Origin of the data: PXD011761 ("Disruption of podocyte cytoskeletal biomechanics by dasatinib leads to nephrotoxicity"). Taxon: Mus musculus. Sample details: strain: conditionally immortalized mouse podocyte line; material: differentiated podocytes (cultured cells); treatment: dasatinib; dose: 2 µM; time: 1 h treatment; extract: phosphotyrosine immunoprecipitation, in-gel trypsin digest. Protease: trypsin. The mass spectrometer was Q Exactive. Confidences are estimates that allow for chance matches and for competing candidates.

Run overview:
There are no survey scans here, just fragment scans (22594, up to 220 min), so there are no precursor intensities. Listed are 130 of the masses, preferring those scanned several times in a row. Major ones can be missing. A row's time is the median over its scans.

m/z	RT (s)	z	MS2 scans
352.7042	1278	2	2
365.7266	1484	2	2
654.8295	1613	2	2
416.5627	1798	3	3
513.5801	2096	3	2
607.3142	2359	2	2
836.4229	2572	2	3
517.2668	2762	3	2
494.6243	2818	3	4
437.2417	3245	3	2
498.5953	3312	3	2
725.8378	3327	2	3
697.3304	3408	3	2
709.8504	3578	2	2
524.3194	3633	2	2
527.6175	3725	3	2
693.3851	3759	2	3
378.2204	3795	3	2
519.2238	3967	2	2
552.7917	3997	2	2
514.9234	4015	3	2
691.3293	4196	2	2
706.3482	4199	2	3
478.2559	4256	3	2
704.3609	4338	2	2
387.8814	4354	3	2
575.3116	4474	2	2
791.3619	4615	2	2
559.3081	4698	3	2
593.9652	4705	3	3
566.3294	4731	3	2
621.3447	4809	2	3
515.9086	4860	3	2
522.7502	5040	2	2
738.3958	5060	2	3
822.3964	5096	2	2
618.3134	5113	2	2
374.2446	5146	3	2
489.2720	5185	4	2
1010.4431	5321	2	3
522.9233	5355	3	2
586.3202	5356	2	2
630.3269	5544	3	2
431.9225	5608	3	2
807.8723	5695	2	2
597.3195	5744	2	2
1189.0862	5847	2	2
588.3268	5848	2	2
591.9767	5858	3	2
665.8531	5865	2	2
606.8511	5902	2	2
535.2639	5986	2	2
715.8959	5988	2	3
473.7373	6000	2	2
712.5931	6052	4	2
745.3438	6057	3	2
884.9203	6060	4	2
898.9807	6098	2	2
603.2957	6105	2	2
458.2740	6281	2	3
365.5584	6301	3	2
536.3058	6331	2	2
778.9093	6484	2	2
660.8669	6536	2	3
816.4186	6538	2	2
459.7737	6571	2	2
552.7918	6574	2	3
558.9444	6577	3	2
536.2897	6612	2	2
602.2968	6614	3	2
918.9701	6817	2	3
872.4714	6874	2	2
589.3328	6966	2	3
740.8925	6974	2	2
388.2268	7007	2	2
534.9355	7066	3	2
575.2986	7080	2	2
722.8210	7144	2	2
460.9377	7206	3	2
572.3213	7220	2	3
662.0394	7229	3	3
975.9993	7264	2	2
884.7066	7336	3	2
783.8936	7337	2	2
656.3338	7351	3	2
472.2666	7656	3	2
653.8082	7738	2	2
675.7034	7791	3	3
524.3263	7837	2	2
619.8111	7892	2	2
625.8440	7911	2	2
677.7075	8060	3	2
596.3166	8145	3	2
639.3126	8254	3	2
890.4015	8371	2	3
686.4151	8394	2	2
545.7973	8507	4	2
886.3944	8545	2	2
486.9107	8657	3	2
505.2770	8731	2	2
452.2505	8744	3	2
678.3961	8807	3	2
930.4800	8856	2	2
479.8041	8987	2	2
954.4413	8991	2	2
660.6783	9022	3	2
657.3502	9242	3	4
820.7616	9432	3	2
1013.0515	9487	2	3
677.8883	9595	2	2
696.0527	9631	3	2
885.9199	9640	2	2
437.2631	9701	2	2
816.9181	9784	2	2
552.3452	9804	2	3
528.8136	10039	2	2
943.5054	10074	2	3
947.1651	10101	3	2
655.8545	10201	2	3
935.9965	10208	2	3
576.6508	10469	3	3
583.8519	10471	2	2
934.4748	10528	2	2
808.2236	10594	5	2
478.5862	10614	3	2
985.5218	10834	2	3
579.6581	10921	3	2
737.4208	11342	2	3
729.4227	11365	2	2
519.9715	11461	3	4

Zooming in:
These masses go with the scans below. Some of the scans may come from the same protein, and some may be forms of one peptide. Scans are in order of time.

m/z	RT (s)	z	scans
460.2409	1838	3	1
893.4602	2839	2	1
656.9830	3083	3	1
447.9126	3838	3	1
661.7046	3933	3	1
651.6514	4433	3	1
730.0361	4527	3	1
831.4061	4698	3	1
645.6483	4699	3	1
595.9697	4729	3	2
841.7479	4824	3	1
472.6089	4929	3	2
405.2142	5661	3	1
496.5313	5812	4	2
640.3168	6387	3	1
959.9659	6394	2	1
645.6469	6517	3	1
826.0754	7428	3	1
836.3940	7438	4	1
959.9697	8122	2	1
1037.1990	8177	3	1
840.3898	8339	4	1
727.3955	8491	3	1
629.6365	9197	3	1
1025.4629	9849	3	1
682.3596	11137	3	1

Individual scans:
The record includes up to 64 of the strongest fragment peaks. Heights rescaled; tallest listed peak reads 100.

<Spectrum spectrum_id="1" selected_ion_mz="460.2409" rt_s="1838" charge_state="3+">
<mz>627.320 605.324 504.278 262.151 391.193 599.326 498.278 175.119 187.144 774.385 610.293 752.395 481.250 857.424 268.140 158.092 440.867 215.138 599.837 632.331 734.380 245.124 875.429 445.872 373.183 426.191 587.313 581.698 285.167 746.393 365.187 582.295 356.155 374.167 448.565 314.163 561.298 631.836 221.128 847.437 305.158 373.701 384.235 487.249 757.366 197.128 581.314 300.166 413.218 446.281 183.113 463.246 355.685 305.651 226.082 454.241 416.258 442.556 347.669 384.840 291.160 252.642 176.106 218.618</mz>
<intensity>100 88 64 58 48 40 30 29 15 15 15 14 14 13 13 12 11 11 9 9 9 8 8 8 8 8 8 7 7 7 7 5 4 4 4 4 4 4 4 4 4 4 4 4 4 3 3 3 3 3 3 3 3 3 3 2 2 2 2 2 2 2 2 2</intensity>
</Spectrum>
Peptide call: QRVNEFTLESR [99%]
Labelled peaks: y1-17 158.092, y1 175.119, int TL-28 187.144, int TL-18 197.128, int TL 215.138, y2-17 245.124, y4^2 252.642, y2 262.151, b2-17 268.140, b2 285.167, b5-18^2 305.158, b5-17^2 305.651, b5^2 314.163, y3-18 373.183, y3-17 374.167, b3 384.235, y3 391.193, p-18^3 454.241, b4-17 481.250, y4-17 487.249, b4 498.278, y4 504.278, y5-18 587.313, a5 599.326, y5 605.324, b5-17 610.293, b5 627.320, y6-18 734.380, a6 746.393, y6 752.395, b6-17 757.366, b6 774.385, a7 847.437, b7-18 857.424, b7 875.429

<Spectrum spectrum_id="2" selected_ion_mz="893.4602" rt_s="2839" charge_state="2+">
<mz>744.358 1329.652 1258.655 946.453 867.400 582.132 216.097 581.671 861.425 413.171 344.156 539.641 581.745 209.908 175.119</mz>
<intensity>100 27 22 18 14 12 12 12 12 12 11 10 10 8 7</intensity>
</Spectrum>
Peptide call: SQQIAAQLTTPPSSNSR [90%]
Labelled peaks: y1 175.119, b2 216.097, b3 344.156, y7 744.358, y9 946.453, y12 1258.655, y13 1329.652

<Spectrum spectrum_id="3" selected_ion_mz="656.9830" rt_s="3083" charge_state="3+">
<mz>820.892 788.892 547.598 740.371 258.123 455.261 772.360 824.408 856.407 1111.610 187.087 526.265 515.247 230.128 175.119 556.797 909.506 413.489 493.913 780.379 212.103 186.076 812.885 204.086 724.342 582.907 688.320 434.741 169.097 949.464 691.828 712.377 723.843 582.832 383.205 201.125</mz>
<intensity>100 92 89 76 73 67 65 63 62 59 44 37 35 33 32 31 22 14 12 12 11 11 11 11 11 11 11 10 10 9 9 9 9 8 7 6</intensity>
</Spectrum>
Peptide call: AWAPPASSM(+15.99)ADRSPQPQR [99%]
Labelled peaks: y1 175.119, a2 230.128, b2 258.123, y3-17 383.205, y7^2 434.741, y15^3 547.598, y12^2 688.320, y6 712.377, y13^2 723.843, y13^2 isotope 724.342, y14-64^2 740.371, y14^2 772.360, y15-64^2 788.892, y15^2 820.892, y16-64^2 824.408, y16^2 856.407, y17^2 949.464

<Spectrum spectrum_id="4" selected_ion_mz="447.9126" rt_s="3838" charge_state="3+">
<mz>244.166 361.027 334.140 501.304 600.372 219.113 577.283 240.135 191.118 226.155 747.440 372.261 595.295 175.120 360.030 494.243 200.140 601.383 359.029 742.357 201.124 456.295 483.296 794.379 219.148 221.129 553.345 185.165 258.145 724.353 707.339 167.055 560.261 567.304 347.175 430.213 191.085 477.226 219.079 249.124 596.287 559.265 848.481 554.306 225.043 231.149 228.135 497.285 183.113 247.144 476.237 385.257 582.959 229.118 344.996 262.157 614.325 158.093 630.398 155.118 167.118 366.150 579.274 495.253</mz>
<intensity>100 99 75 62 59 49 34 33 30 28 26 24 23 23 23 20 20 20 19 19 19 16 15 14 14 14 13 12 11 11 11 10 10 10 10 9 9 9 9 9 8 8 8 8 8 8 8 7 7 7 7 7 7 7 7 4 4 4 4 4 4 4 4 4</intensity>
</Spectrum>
Peptide call: KSMFTFVEKPK [99%]
Labelled peaks: y2-18 226.155, y2 244.166, b3 347.175, int SMF 366.150, y3 372.261, b4-18 476.237, y4-18 483.296, b4 494.243, y4 501.304, b5-18 577.283, b5 595.295, y5 600.372, b6-18 724.353, b6 742.357, y6 747.440, y7 848.481

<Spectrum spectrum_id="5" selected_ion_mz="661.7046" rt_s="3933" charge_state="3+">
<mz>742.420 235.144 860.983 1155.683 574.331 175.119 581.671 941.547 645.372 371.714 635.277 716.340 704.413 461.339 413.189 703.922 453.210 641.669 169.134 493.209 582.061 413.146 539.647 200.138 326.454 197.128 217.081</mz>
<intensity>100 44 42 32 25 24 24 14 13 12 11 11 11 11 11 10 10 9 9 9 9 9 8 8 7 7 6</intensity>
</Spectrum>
Peptide call: VYSEVHLTLAKPASVVNR [90%]
Labelled peaks: y1 175.119, int AK 200.138, int SE 217.081, a2 235.144, y7^2 371.714, int SEVH 453.210, y5 574.331, y6 645.372, y7 742.420, y16^2 860.983, y9 941.547, y11 1155.683

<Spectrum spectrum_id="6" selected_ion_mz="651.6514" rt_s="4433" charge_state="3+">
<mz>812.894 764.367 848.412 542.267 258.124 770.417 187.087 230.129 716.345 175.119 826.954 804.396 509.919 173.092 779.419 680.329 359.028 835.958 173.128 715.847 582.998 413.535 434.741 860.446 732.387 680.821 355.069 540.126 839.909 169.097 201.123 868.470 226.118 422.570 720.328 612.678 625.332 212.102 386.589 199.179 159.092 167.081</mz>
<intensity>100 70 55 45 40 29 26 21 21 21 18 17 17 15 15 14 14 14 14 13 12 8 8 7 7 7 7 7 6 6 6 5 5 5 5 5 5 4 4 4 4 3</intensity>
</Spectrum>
Relative to scan 3, this peptide measures about 15.99 Da lighter. Recurring here: that scan's b2, y1 and y7^2. Shifted by that mass, divided by the ion's charge: scan 3's y12^2 to 680.329, y13^2 to 715.847, y14^2 to 764.367, y15^2 to 812.894, y15^3 to 542.267.
Peptide call: AWAPPASSMADRSPQPQR [90%]
Labelled peaks: Imm-W 159.092, int AP 169.097, y1 175.119, int PQ 226.118, a2 230.129, b2 258.124, y7^2 434.741, y15^3 542.267, y5 625.332, y12^2 680.329, y13^2 715.847, y13^2 isotope 716.345, y14^2 764.367, y15-17^2 804.396, y15^2 812.894, y16-17^2 839.909, y16^2 848.412, y7 868.470

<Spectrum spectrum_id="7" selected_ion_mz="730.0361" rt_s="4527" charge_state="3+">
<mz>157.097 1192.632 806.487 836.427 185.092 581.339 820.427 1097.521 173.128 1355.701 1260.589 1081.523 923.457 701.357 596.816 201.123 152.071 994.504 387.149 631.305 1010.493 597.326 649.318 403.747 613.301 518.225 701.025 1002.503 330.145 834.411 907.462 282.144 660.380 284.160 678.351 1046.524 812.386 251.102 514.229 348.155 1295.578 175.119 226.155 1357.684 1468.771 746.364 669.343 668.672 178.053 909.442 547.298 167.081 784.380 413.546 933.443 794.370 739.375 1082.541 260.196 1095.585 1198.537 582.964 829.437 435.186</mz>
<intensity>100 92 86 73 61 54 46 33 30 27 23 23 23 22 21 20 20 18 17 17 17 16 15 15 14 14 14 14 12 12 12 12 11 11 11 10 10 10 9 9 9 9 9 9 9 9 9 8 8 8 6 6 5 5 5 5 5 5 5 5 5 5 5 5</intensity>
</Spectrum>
Peptide call: SPPSYSTLYPSSDPKPSHLK [90%]
Labelled peaks: a2 157.097, b2-18 167.081, b2 185.092, int PK 226.155, int SY 251.102, y2 260.196, b3 282.144, int PSY-18 330.145, int PSY 348.155, int PSSD 387.149, y7^2 403.747, int PSYS 435.186, b5-18 514.229, int PKPSH 547.298, y5 581.339, y11^2 596.816, int PSYSTL 649.318, int PKPSHL 660.380, y18^3 668.672, y12-18^2 669.343, y12^2 678.351, y19^3 701.025, y19^3 isotope 701.357, y7 806.487, y15-17^2 820.427, y18^2 1002.503, y10 1095.585, y11 1192.632, y12 1355.701, y13 1468.771

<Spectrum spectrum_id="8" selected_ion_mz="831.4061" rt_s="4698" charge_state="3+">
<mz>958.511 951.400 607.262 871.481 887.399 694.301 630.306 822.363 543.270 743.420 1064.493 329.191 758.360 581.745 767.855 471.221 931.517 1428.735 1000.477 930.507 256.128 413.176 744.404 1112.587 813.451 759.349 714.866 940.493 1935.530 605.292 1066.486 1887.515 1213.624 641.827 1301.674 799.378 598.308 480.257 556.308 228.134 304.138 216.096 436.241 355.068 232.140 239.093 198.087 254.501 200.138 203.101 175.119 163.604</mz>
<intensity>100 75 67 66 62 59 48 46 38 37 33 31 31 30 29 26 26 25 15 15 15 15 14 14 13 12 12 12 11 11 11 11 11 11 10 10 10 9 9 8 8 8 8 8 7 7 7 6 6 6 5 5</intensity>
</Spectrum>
Peptide call: TARPFGIQSPGTSQIEQSPMM(+15.99)GR [50%]; TARPFGIQSPGTSQIEQSPM(+15.99)MGR [50%]
Labelled peaks under the best match: y1 175.119, int QS-18 198.087, int QS 216.096, y2 232.140, int PGT 256.128, y5^2 304.138, b3 329.191, b8^2 436.241, int PGTSQ 471.221, y5-64 543.270, b12-18^2 598.308, y5 607.262, y6-64 630.306, b13-18^2 641.827, y6 694.301, b14^2 714.866, b7 743.420, y7-64 758.360, y14-17^2 759.349, y14^2 767.855, y7 822.363, b8 871.481, y8-64 887.399, b9-18 940.493, y8 951.400, b9 958.511, y9 1064.493, b11 1112.587, b12 1213.624, b14 1428.735

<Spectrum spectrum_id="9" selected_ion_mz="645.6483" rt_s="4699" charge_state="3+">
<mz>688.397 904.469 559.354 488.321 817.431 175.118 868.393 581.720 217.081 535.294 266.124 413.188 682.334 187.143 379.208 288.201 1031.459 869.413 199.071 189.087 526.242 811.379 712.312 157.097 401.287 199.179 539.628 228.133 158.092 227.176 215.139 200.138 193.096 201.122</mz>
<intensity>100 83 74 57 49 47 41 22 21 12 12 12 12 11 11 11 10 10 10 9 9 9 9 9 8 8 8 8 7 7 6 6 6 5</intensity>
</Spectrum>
Peptide call: GVAGHIM(+15.99)EGYSEEASLLR [99%]
Labelled peaks: b2 157.097, y1-17 158.092, y1 175.118, int SE-28 189.087, int SE-18 199.071, int LL-28 199.179, a3 200.138, int SL 201.122, int SE 217.081, int LL 227.176, b3 228.133, int AGH 266.124, y2 288.201, int AGHI 379.208, y3 401.287, y4 488.321, b6 535.294, y5 559.354, b7 682.334, y6 688.397, b8 811.379, y7 817.431, b9 868.393, y8 904.469, b10 1031.459

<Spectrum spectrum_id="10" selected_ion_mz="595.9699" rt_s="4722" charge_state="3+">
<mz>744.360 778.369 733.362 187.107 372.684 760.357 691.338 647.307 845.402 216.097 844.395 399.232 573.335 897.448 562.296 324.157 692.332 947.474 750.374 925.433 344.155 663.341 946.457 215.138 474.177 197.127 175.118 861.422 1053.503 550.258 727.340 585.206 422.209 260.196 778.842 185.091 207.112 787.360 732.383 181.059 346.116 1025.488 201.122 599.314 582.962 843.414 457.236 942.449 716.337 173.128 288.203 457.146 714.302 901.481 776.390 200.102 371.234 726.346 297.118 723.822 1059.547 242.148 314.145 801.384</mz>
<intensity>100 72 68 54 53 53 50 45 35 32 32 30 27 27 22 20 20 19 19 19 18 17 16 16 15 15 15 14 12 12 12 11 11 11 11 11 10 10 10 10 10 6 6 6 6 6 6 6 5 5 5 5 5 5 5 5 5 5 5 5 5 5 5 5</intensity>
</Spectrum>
Same neutral mass as scan 2, at another charge, but 31 min later. Recurring here: that scan's b2, b3, y1, y7 and y9.
Peptide call: SQQIAAQLTTPPSSNSR [90%]
Labelled peaks: y1 175.118, b2 216.097, y6^2 324.157, b3 344.155, y7^2 372.684, b4 457.236, y5 550.258, b6 599.314, y6 647.307, y7-18 726.346, y7-17 727.340, y7 744.360, y8 845.402, y9 946.457, y10 1059.547

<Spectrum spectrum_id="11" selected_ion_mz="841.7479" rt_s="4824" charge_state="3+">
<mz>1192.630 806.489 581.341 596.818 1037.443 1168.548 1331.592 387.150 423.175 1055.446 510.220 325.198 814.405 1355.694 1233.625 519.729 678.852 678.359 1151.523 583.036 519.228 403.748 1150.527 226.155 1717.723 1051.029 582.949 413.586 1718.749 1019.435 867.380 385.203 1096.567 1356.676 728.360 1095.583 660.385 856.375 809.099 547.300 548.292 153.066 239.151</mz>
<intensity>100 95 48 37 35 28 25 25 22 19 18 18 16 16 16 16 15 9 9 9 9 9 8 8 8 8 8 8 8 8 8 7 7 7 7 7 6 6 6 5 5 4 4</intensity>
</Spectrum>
Compared with scan 7, this peptide measures about 335.14 Da heavier. The peaks in common include scan 7's y5, y7, y7^2, y10, y11, y11^2, y12 and y12^2.
Peptide call: VRS(+79.97)PPSYSTLYPSSDPKPSHLK [85%]; anything else [15%]
Labelled peaks: int PK 226.155, b2-17 239.151, b3-98 325.198, b7-98^2 385.203, int PSSD 387.150, y7^2 403.748, b3 423.175, b9-18^2 519.228, int PKPSH 547.300, y10^2 548.292, y5 581.341, y11^2 596.818, int PKPSHL 660.385, y12^2 678.359, y7 806.489, p-98^3 809.099, b7 867.380, b9-18 1037.443, y19^2 1051.029, b9 1055.446, y10 1095.583, b10-18 1150.527, b10-17 1151.523, b10 1168.548, y11 1192.630, b11-98 1233.625, b11 1331.592, y12 1355.694, b15 1717.723

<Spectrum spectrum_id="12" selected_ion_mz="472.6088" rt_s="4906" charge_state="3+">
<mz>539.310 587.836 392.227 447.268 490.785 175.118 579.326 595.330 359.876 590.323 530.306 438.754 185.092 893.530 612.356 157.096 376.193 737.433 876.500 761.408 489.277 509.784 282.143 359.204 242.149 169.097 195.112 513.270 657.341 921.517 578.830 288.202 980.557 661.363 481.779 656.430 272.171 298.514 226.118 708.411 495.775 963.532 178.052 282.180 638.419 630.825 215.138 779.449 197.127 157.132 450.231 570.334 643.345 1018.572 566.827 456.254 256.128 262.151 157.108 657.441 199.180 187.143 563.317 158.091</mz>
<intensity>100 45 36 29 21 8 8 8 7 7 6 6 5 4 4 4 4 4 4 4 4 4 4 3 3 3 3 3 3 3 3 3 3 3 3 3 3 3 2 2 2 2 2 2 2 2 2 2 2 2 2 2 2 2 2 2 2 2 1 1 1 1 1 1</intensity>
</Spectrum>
Peptide call: AGLPPSPALPRPSR [99%]
Labelled peaks: int PS-28 157.096, y1-18 157.108, y1-17 158.091, int PA 169.097, y1 175.118, int PS 185.092, int PP 195.112, b3 242.149, int SPA 256.128, y2 262.151, int PPS 282.143, int PAL 282.180, y3 359.204, y11^3 392.227, y8-17^2 438.754, y8^2 447.268, int PPSPA 450.231, y9-18^2 481.779, y9^2 490.785, y10-18^2 530.306, y10^2 539.310, int PPSPAL 563.317, y11-18^2 578.830, y11-17^2 579.326, y11^2 587.836, y5-17 595.330, y5 612.356, y6-17 708.411, y7-17 779.449, y8-17 876.500, y8 893.530, y9-17 963.532, y9 980.557

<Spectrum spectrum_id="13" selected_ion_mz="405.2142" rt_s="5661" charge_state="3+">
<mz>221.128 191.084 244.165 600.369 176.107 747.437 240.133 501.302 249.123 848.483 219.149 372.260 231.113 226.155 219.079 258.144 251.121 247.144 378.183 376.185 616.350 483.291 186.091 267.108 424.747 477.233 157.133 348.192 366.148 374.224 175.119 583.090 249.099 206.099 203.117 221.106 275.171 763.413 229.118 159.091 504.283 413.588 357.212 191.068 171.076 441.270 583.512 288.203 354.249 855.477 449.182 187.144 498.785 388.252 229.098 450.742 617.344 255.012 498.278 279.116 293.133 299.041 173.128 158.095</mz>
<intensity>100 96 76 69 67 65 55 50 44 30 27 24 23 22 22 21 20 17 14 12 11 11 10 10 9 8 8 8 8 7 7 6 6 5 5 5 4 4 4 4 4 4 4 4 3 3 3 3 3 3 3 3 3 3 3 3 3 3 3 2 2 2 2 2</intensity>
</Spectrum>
Against scan 4, the neutral mass is about 128.10 Da lighter. Recurring here: that scan's y2, y3, y4, y5, y6 and y7. Moved by the same mass: that scan's b3 to 219.079 (b2 here), b4 to 366.148 (b3 here).
Peptide call: SMFTFVEKPK [99%]
Labelled peaks: a2 191.084, b2 219.079, int FV-28 219.149, int FT-28 221.128, y2-18 226.155, int VE 229.118, int FT-18 231.113, int EK-18 240.133, y2 244.165, int FV 247.144, int FT 249.123, int MF-28 251.121, int EK 258.144, int MF 279.116, int TFV 348.192, y3-18 354.249, int VEK 357.212, b3 366.148, y3 372.260, y6^2 374.224, int FVE 376.185, y7^2 424.747, b4-18 449.182, int TFVE 477.233, y4-18 483.291, y8^2 498.278, y8^2 isotope 498.785, y4 501.302, int FVEK 504.283, y5 600.369, y6 747.437, y7 848.483

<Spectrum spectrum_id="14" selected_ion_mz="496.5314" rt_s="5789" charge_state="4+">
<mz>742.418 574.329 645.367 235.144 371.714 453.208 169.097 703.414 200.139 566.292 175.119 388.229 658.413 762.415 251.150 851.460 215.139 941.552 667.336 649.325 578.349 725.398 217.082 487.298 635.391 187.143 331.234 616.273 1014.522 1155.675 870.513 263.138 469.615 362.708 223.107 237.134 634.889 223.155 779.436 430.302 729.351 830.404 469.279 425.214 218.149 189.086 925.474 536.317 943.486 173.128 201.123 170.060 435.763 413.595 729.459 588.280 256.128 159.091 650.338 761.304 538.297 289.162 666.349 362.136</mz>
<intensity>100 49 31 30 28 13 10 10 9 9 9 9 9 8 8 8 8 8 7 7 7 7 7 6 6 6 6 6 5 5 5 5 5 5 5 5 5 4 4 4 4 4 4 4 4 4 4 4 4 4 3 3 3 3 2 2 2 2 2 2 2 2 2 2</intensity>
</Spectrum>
The same neutral mass as scan 5, in a different charge state, but 31 min later. The peaks in common include that scan's y1, y5, y6, y7, y7^2, y9 and y11.
Peptide call: VYSEVHLTLAKPASVVNR [99%]
Labelled peaks: int PA 169.097, y1 175.119, int LT-28 187.143, int SE-28 189.086, int AK 200.139, int LT 215.139, int SE 217.082, int HL-28 223.155, a2 235.144, int VH 237.134, int HL 251.150, int PAS 256.128, b2 263.138, y2 289.162, y7-18^2 362.708, y7^2 371.714, y3 388.229, y8^2 435.763, int SEVH 453.208, y13^3 469.279, y13^3 isotope 469.615, y4 487.298, y5 574.329, y11^2 578.349, y12^2 634.889, y12^2 isotope 635.391, y6 645.367, y13^2 703.414, y7-17 725.398, y7 742.418, y8 870.513, y9 941.552, y11 1155.675

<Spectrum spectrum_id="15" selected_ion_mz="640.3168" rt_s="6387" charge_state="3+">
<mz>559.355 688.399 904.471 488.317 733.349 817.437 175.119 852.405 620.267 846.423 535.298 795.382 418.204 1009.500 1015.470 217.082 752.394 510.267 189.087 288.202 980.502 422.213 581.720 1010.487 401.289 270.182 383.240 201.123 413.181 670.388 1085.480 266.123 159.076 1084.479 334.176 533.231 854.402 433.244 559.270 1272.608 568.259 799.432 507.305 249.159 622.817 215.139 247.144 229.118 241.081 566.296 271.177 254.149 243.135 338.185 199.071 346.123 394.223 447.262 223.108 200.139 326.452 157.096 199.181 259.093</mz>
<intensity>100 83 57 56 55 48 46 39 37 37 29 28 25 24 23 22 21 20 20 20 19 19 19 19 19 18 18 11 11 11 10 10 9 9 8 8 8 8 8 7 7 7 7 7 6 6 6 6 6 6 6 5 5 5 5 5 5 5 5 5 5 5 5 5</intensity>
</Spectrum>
Relative to scan 9, this peptide measures about 15.99 Da lighter. Shared peaks include that scan's y1, y2, y3, y4, y5, y6, y7 and y8. Shifted by that mass: that scan's b8 to 795.382, b9 to 852.405, b10 to 1015.470.
Peptide call: GVAGHIMEGYSEEASLLR [99%]
Labelled peaks: b2 157.096, int AS 159.076, y1 175.119, int SE-28 189.087, int SE-18 199.071, a3 200.139, int SL 201.123, int SE 217.082, int EE-18 241.081, int EE 259.093, int AGH 266.123, y2-17 271.177, y2 288.202, int SEE 346.123, y3 401.289, b5 422.213, y4 488.317, a6 507.305, b6 535.298, y5 559.355, y6-18 670.388, y6 688.399, b8 795.382, y7-18 799.432, y7 817.437, b9 852.405, y8 904.471, b10 1015.470, b11-18 1084.479, b11-18 isotope 1085.480

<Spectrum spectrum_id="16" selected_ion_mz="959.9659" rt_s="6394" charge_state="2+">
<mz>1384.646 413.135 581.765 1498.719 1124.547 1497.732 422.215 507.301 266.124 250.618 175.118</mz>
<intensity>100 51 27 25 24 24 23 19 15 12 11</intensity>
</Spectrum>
Peptide call: GVAGHIMEGYSEEASLLR [60%]; anything else [40%]
Labelled peaks: y1 175.118, int AGH 266.124, b5 422.215, y10 1124.547, y12 1384.646, y13 1497.732

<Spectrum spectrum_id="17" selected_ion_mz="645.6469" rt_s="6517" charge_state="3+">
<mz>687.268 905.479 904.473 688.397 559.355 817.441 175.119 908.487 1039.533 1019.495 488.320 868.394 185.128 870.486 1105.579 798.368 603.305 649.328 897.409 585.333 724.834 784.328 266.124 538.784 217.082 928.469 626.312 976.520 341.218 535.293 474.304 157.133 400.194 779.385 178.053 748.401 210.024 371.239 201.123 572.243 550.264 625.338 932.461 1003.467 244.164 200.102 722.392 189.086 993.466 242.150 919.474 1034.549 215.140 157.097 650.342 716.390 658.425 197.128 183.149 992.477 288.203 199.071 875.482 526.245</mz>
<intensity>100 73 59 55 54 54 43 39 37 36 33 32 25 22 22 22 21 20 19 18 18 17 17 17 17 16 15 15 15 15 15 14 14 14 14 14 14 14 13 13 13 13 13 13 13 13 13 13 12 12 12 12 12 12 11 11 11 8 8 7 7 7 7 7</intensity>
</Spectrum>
The same precursor as scan 9, but 30 min later. Shared peaks include scan 9's b9, y1, y2, y4, y5, y6, y7 and y8.
Peptide call: GVAGHIM(+15.99)EGYSEEASLLR [99%]
Labelled peaks: b2 157.097, y1 175.119, int AGH 266.124, y2 288.203, y4 488.320, b6 535.293, y5 559.355, y6 688.397, y7 817.441, b9 868.394, y8 904.473
Probably mixed in: GTISDTIVDVDR (2+, m/z 645.83): y5 603.305, y6 716.390, y8 932.461, y9 1019.495

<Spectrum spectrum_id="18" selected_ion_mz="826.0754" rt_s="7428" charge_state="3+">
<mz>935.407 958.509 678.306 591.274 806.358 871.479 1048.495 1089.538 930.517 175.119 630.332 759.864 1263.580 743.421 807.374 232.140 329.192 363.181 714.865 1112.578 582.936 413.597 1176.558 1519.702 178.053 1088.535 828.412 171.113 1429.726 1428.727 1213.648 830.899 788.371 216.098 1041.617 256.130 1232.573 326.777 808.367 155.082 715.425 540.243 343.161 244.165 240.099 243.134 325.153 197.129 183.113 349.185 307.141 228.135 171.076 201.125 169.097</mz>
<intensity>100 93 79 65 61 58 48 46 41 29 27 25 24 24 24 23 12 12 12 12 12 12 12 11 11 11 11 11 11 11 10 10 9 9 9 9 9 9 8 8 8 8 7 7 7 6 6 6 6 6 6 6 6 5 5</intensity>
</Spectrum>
Peptide call: TARPFGIQSPGTSQIEQSPMMGR [99%]
Labelled peaks: b2-18 155.082, int GI 171.113, y1 175.119, int QS 216.098, y2 232.140, int IE 243.134, int PGT 256.130, b3 329.192, int SPGT 343.161, y3 363.181, y5 591.274, b6 630.332, y6 678.306, b14^2 714.865, a7 715.425, b7 743.421, y14^2 759.864, y7 806.358, b8 871.479, a9 930.517, y8 935.407, b9 958.509, y9 1048.495, b11 1112.578, y10 1176.558, b12 1213.648, y11 1263.580, b14 1428.727, b14 isotope 1429.726

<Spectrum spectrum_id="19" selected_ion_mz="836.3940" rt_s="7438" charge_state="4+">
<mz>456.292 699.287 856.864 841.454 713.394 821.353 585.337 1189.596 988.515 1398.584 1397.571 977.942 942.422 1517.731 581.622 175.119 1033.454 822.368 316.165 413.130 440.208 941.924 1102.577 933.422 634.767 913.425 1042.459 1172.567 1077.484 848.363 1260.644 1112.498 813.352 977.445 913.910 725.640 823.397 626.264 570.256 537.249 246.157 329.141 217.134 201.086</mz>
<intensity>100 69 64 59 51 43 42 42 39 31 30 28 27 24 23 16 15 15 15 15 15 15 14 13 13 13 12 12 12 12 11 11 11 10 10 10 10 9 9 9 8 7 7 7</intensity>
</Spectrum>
Peptide call: QRDHGEVGMEEEPFALGAEASNFQQEPIAR [99%]
Labelled peaks: y1 175.119, int AE 201.086, y2 246.157, int PFA 316.165, b8^2 440.208, y4 456.292, b4 537.249, b10^2 570.256, y5 585.337, b11-17^2 626.264, b11^2 634.767, b12^2 699.287, y6 713.394, b14^2 821.353, y7 841.454, b15-17^2 848.363, b15^2 856.864, b16^2 913.425, b17-17^2 933.422, b17^2 941.924, b17^2 isotope 942.422, b18^2 977.445, y8 988.515, b19-17^2 1033.454, b20^2 1077.484, y9 1102.577, b21-17^2 1112.498, y10-17 1172.567, y10 1189.596, y11 1260.644, b12 1397.571, b12 isotope 1398.584, y14 1517.731

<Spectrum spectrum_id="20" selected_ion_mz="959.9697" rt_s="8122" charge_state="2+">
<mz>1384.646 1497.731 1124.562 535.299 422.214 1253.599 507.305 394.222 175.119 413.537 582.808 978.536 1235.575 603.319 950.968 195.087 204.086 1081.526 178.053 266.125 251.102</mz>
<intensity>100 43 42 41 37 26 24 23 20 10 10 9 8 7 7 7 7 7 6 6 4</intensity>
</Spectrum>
Same neutral mass as scan 15, in a different charge state, but 29 min later. Shared peaks include scan 15's b5, b6 and y1.
Peptide call: GVAGHIMEGYSEEASLLR [90%]
Labelled peaks: y1 175.119, int GH 195.087, int YS 251.102, int AGH 266.125, a5 394.222, b5 422.214, a6 507.305, b6 535.299, p-18^2 950.968, y10 1124.562, y11-18 1235.575, y11 1253.599, y12 1384.646, y13 1497.731

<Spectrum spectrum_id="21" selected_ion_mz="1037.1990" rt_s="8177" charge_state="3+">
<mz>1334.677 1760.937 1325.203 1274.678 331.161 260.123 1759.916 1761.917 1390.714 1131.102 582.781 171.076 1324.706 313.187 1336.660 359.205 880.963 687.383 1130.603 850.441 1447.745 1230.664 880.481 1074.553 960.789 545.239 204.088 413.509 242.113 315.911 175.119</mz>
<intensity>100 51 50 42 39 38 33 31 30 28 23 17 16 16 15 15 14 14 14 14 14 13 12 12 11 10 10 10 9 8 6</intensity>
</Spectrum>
Peptide call: STAAMTSTVLTNTAPSKLPSNSVYAGTVPSR [90%]
Labelled peaks: b2-18 171.076, y1 175.119, b3-18 242.113, b3 260.123, int PSK 313.187, b4 331.161, y3 359.205, b6-18 545.239, y7 687.383, y8 850.441, y17^2 880.481, y22^2 1130.603, y22^2 isotope 1131.102, y24^2 1230.664, y26^2 1324.706, y13 1334.677, y14 1447.745, y17 1759.916

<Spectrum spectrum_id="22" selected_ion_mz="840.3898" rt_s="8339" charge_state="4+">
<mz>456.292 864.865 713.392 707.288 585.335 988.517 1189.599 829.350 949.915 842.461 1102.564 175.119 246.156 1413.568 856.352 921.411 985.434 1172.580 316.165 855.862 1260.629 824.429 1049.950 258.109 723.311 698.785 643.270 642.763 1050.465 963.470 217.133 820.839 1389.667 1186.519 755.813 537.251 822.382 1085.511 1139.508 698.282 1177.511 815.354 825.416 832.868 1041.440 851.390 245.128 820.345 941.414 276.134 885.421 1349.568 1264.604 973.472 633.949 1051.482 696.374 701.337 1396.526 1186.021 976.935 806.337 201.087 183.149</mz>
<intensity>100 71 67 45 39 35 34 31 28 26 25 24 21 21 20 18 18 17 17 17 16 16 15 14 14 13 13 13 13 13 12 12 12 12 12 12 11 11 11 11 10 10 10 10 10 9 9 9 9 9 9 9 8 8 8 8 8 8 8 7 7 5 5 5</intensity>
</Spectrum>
Relative to scan 19, this peptide measures about 15.98 Da heavier. The peaks in common include scan 19's y2, y4, y5, y6, y8, y9, y10 and y11. Moved by the same mass, divided by the ion's charge: that scan's b11^2 to 642.763, b12 to 1413.568, b12^2 to 707.288, b14^2 to 829.350, b15^2 to 864.865.
Peptide call: QRDHGEVGM(+15.99)EEEPFALGAEASNFQQEPIAR [98%]
Labelled peaks: y1 175.119, int AE 201.087, int PF-28 217.133, int PF 245.128, y2 246.156, int QE 258.109, int FQ 276.134, int PFA 316.165, y4 456.292, b4 537.251, y5 585.335, b11^2 642.763, b11^2 isotope 643.270, y6-17 696.374, b12-18^2 698.282, b12-18^2 isotope 698.785, b12^2 707.288, y6 713.392, b6 723.311, b13^2 755.813, b14-18^2 820.345, b14-17^2 820.839, b7 822.382, y7-17 824.429, b14^2 829.350, b15-18^2 855.862, b15-17^2 856.352, b15^2 864.865, b16^2 921.411, b17-17^2 941.414, b17^2 949.915, b18-17^2 976.935, b18^2 985.434, y8 988.517, b19-17^2 1041.440, b19^2 1049.950, y9 1102.564, y10-17 1172.580, b22-17^2 1177.511, b22^2 1186.021, b22^2 isotope 1186.519, y10 1189.599, y11 1260.629, b12-64 1349.568, y12 1389.667, b12-17 1396.526, b12 1413.568

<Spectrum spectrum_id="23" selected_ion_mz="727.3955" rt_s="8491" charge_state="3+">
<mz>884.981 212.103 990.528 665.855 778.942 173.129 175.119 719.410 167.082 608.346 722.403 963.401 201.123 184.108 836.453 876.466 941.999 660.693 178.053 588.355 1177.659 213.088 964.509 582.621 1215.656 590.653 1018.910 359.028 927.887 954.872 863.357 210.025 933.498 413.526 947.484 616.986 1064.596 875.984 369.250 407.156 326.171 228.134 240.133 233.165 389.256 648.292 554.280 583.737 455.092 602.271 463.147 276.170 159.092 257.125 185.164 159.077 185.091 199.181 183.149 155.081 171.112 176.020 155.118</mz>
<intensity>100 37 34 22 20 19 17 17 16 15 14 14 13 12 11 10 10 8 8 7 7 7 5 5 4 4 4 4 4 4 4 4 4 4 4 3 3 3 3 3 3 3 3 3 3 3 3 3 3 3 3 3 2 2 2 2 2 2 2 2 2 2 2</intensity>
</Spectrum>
Peptide call: VTPNPDLLDLVQTADEKRR [99%]
Labelled peaks: a2 173.129, y1 175.119, int PN-28 184.108, int PD-28 185.091, b2 201.123, int PN 212.103, int PD 213.088, int VQ 228.134, int PDL 326.171, int PDLLD 554.280, y4 588.355, y10^2 608.346, y11^2 665.855, y12^2 722.403, y13^2 778.942, y14^2 836.453, y15-18^2 875.984, y15-17^2 876.466, y15^2 884.981, y16-17^2 933.498, y16^2 941.999, b9-18 947.484, y17^2 990.528, b11 1177.659

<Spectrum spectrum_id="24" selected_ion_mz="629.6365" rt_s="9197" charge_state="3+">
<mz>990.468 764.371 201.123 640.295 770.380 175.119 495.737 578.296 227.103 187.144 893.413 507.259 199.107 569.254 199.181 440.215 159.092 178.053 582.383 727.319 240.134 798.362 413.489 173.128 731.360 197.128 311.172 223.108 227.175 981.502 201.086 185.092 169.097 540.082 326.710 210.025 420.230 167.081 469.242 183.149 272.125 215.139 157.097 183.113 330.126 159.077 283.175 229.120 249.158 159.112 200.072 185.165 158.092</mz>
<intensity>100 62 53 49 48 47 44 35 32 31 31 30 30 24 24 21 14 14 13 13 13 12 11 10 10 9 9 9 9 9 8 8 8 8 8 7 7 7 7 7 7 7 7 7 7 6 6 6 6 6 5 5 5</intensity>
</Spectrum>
Peptide call: ASPAAAEEAVPEWASC(+57.02)LK [99%]
Labelled peaks: b2 159.077, Imm-W 159.092, int PAA 240.134, int AAE 272.125, int PAAA 311.172, int AEE 330.126, y3 420.230, int PAAAE 440.215, b6 469.242, y8^2 495.737, y4 507.259, int PAAAEE 569.254, y5 578.296, b8 727.319, y6 764.371, b9 798.362, y7 893.413, y8 990.468

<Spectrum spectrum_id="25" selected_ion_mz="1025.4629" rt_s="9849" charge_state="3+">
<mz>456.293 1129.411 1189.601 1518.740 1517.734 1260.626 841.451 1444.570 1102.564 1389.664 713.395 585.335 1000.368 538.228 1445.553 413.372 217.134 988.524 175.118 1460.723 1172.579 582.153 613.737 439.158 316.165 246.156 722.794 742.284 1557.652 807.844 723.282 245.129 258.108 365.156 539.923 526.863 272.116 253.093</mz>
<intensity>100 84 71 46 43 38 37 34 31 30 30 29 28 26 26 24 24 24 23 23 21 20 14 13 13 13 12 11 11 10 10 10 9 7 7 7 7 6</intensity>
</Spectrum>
Relative to scan 22, the neutral mass is about 284.16 Da lighter. Shared peaks include scan 22's y4, y5, y6, y8, y9, y10, y11 and y12. Shifted by that mass, divided by the ion's charge: scan 22's b4 to 253.093 (b2 here), b6 to 439.158 (b4 here), b7 to 538.228 (b5 here), b12 to 1129.411 (b10 here), b13^2 to 613.737 (b11^2 here).
Peptide call: DHGEVGM(+15.99)EEEPFALGAEASNFQQEPIAR [99%]
Labelled peaks: y1 175.118, int PF-28 217.134, int PF 245.129, y2 246.156, b2 253.093, int QE 258.108, int PFA 316.165, b4 439.158, y4 456.293, b5 538.228, y5 585.335, b11^2 613.737, y6 713.395, b13^2 722.794, b7 742.284, b15^2 807.844, y7 841.451, y8 988.524, b9 1000.368, y9 1102.564, b10 1129.411, y10-17 1172.579, y10 1189.601, y11 1260.626, y12 1389.664, b13 1444.570, y13 1460.723, y14 1517.734, y14 isotope 1518.740, b14 1557.652

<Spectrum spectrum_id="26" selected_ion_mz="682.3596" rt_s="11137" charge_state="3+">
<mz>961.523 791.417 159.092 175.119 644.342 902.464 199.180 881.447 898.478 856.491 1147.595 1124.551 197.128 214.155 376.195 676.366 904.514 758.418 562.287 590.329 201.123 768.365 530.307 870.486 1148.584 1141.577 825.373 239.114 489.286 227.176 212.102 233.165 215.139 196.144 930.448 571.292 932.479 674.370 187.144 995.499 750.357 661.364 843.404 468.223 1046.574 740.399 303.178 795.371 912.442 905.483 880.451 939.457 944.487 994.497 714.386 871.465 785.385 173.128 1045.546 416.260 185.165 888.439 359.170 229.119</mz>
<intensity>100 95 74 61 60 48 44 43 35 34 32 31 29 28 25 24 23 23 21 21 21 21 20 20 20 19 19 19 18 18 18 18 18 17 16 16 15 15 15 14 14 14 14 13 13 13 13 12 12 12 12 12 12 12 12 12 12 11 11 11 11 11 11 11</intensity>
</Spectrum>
Peptide call: QIGNRDTLWGLFNNLQR [99%]
Labelled peaks: Imm-W 159.092, y1 175.119, int TL-28 187.144, int TL-18 197.128, a2 214.155, int TL 215.139, y2 303.178, y3 416.260, y4 530.307, b10-18^2 562.287, b10^2 571.292, y5 644.342, p-18^3 676.366, b7-17 768.365, b7 785.385, y6 791.417, a8 870.486, b8-18 880.451, b8-17 881.447, b8 898.478, y15^2 902.464, y7 904.514, y8-17 944.487, y8 961.523, b10-17 1124.551, b10 1141.577, y9 1147.595

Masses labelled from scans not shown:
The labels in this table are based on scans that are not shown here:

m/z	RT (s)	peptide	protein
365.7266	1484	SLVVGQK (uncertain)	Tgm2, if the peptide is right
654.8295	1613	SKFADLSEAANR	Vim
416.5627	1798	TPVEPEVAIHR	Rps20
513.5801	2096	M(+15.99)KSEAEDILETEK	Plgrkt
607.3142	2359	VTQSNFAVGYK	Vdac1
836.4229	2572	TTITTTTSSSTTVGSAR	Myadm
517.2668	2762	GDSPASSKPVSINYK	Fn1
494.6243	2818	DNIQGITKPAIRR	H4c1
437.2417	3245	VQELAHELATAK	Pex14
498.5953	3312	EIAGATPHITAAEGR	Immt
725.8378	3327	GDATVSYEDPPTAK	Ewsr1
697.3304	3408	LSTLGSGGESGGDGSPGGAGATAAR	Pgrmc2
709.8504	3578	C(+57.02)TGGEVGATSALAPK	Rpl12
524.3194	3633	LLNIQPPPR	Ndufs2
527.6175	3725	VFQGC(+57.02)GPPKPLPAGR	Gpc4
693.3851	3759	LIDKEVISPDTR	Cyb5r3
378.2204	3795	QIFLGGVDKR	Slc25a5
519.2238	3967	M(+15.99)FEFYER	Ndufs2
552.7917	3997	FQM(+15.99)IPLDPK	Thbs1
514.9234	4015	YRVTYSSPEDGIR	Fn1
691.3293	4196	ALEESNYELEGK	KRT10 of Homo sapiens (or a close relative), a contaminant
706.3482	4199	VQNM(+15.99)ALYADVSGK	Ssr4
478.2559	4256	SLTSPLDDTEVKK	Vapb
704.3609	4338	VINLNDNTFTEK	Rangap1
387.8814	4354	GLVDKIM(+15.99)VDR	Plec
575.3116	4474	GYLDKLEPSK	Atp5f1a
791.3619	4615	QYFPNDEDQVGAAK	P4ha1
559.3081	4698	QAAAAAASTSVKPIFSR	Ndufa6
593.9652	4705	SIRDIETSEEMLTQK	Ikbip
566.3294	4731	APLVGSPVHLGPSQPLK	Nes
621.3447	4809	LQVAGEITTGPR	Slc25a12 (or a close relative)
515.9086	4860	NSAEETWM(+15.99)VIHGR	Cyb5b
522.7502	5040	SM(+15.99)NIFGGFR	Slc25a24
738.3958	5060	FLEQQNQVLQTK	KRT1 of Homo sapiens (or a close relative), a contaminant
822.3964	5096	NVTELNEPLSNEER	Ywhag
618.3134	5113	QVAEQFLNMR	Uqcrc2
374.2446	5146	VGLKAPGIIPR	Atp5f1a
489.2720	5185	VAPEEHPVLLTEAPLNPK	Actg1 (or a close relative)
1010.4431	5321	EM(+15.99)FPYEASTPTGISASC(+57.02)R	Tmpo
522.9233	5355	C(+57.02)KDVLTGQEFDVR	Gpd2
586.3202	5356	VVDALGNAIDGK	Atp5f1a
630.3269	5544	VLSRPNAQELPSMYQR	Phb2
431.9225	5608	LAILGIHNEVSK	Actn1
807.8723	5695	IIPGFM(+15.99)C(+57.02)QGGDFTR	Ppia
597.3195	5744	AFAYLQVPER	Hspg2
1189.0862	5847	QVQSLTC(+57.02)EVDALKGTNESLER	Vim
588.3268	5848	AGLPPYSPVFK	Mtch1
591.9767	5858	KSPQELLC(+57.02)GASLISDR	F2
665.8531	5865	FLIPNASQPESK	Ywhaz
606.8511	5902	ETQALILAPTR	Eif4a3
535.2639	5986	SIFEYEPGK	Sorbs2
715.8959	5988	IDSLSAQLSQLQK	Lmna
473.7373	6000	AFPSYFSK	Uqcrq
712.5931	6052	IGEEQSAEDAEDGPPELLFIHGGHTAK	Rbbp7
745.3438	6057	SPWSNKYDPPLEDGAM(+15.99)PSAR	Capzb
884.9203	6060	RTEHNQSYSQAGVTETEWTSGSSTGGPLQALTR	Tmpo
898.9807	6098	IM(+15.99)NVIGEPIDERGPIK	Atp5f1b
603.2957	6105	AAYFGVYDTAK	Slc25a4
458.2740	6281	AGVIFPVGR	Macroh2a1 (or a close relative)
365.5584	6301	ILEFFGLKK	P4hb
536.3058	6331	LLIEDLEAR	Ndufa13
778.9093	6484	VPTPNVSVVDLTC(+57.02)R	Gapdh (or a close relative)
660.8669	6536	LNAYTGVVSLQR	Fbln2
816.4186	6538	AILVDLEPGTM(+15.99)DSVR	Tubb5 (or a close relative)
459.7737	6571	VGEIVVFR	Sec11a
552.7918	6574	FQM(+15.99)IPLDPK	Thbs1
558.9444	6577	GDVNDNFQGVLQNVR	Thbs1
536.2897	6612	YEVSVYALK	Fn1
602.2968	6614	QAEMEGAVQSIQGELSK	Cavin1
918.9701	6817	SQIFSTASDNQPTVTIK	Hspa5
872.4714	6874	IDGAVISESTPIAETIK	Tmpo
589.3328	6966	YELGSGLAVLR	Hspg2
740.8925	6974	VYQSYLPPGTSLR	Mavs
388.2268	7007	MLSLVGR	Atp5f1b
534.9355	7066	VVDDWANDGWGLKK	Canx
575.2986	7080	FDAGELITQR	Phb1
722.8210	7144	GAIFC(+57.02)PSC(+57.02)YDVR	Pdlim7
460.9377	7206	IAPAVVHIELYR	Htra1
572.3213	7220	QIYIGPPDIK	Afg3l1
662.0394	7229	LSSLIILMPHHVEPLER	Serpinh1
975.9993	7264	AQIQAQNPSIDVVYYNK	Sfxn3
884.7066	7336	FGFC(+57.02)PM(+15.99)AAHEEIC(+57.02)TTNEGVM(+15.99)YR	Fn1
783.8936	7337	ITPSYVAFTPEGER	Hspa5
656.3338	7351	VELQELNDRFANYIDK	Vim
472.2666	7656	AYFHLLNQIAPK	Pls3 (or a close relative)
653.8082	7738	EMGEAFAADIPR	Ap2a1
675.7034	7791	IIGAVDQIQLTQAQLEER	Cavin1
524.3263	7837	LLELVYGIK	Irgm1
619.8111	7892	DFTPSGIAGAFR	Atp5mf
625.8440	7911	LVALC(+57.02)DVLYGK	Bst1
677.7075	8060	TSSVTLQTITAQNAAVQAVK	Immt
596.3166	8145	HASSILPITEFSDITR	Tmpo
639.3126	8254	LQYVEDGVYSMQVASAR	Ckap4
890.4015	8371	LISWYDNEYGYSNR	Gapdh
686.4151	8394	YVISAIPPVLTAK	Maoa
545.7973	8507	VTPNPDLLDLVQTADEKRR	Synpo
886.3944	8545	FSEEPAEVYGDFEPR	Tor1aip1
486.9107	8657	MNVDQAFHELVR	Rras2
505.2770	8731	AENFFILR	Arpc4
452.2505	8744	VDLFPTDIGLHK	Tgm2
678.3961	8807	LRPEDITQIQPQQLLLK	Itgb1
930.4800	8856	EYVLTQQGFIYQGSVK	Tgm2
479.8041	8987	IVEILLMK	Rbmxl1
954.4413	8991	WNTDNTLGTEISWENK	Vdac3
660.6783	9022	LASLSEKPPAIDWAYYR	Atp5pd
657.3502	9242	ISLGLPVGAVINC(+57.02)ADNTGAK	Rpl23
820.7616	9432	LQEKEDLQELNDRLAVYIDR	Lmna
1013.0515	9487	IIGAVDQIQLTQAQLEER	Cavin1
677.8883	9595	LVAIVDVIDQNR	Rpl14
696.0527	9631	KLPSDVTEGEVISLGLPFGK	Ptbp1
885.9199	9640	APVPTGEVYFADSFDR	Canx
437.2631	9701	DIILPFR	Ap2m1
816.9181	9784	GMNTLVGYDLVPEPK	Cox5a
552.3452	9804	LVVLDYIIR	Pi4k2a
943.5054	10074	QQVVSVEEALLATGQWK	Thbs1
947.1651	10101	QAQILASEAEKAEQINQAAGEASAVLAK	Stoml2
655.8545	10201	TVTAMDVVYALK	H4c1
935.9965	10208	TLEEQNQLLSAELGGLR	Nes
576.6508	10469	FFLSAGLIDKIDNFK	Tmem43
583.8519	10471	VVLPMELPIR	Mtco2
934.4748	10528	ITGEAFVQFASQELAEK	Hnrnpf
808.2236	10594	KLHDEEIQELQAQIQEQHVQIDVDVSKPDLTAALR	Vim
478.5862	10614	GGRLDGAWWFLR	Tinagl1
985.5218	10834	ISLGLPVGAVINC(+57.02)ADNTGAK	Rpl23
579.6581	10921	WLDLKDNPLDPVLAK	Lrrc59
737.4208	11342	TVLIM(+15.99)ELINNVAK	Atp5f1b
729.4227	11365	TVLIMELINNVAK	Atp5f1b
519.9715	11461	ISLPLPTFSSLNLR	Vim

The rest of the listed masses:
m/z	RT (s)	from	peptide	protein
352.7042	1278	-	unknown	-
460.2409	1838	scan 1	QRVNEFTLESR	Synpo
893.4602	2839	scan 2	SQQIAAQLTTPPSSNSR	Synpo
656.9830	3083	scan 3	AWAPPASSM(+15.99)ADRSPQPQR	Synpo
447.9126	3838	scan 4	KSMFTFVEKPK	Synpo
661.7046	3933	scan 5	VYSEVHLTLAKPASVVNR	Synpo
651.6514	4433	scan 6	AWAPPASSMADRSPQPQR	Synpo
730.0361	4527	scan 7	SPPSYSTLYPSSDPKPSHLK	Synpo
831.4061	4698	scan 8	TARPFGIQSPGTSQIEQSPMM(+15.99)GR (site uncertain)	Synpo
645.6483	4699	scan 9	GVAGHIM(+15.99)EGYSEEASLLR	Synpo
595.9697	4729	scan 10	SQQIAAQLTTPPSSNSR	Synpo
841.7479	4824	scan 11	VRS(+79.97)PPSYSTLYPSSDPKPSHLK	Synpo
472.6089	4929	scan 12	AGLPPSPALPRPSR	Synpo
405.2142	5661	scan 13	SMFTFVEKPK	Synpo
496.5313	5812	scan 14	VYSEVHLTLAKPASVVNR	Synpo
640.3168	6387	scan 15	GVAGHIMEGYSEEASLLR	Synpo
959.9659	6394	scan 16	GVAGHIMEGYSEEASLLR (uncertain)	Synpo, if the peptide is right
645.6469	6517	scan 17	GVAGHIM(+15.99)EGYSEEASLLR	Synpo
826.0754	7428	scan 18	TARPFGIQSPGTSQIEQSPMMGR	Synpo
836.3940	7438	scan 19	QRDHGEVGMEEEPFALGAEASNFQQEPIAR	Synpo
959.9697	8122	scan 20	GVAGHIMEGYSEEASLLR	Synpo
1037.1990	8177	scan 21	STAAMTSTVLTNTAPSKLPSNSVYAGTVPSR	Mavs
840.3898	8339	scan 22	QRDHGEVGM(+15.99)EEEPFALGAEASNFQQEPIAR	Synpo
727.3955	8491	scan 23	VTPNPDLLDLVQTADEKRR	Synpo
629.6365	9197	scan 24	ASPAAAEEAVPEWASC(+57.02)LK	Synpo
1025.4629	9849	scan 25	DHGEVGM(+15.99)EEEPFALGAEASNFQQEPIAR	Synpo
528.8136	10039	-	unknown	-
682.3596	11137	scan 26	QIGNRDTLWGLFNNLQR	Mavs

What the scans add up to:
- Scans 1, 2, 3, 4, 5, 6, 7, 8, 9, 10, 11, 12, 13, 14, 15, 17, 18, 19, 20, 22, 23, 24 and 25: 15 peptides of Synaptopodin (Synpo, Q8CC35). These scans cover residues 147-163, 173-183, 234-251, 453-493, 500-517, 565-586, 609-668, 671-688 and 849-862 of its 929 residues. Scan 16 may belong here too.
- Scans 21 and 26: 2 peptides of Mitochondrial antiviral-signaling protein (Mavs, Q8VCF0). These scans cover residues 48-64 and 309-339 of its 503 residues.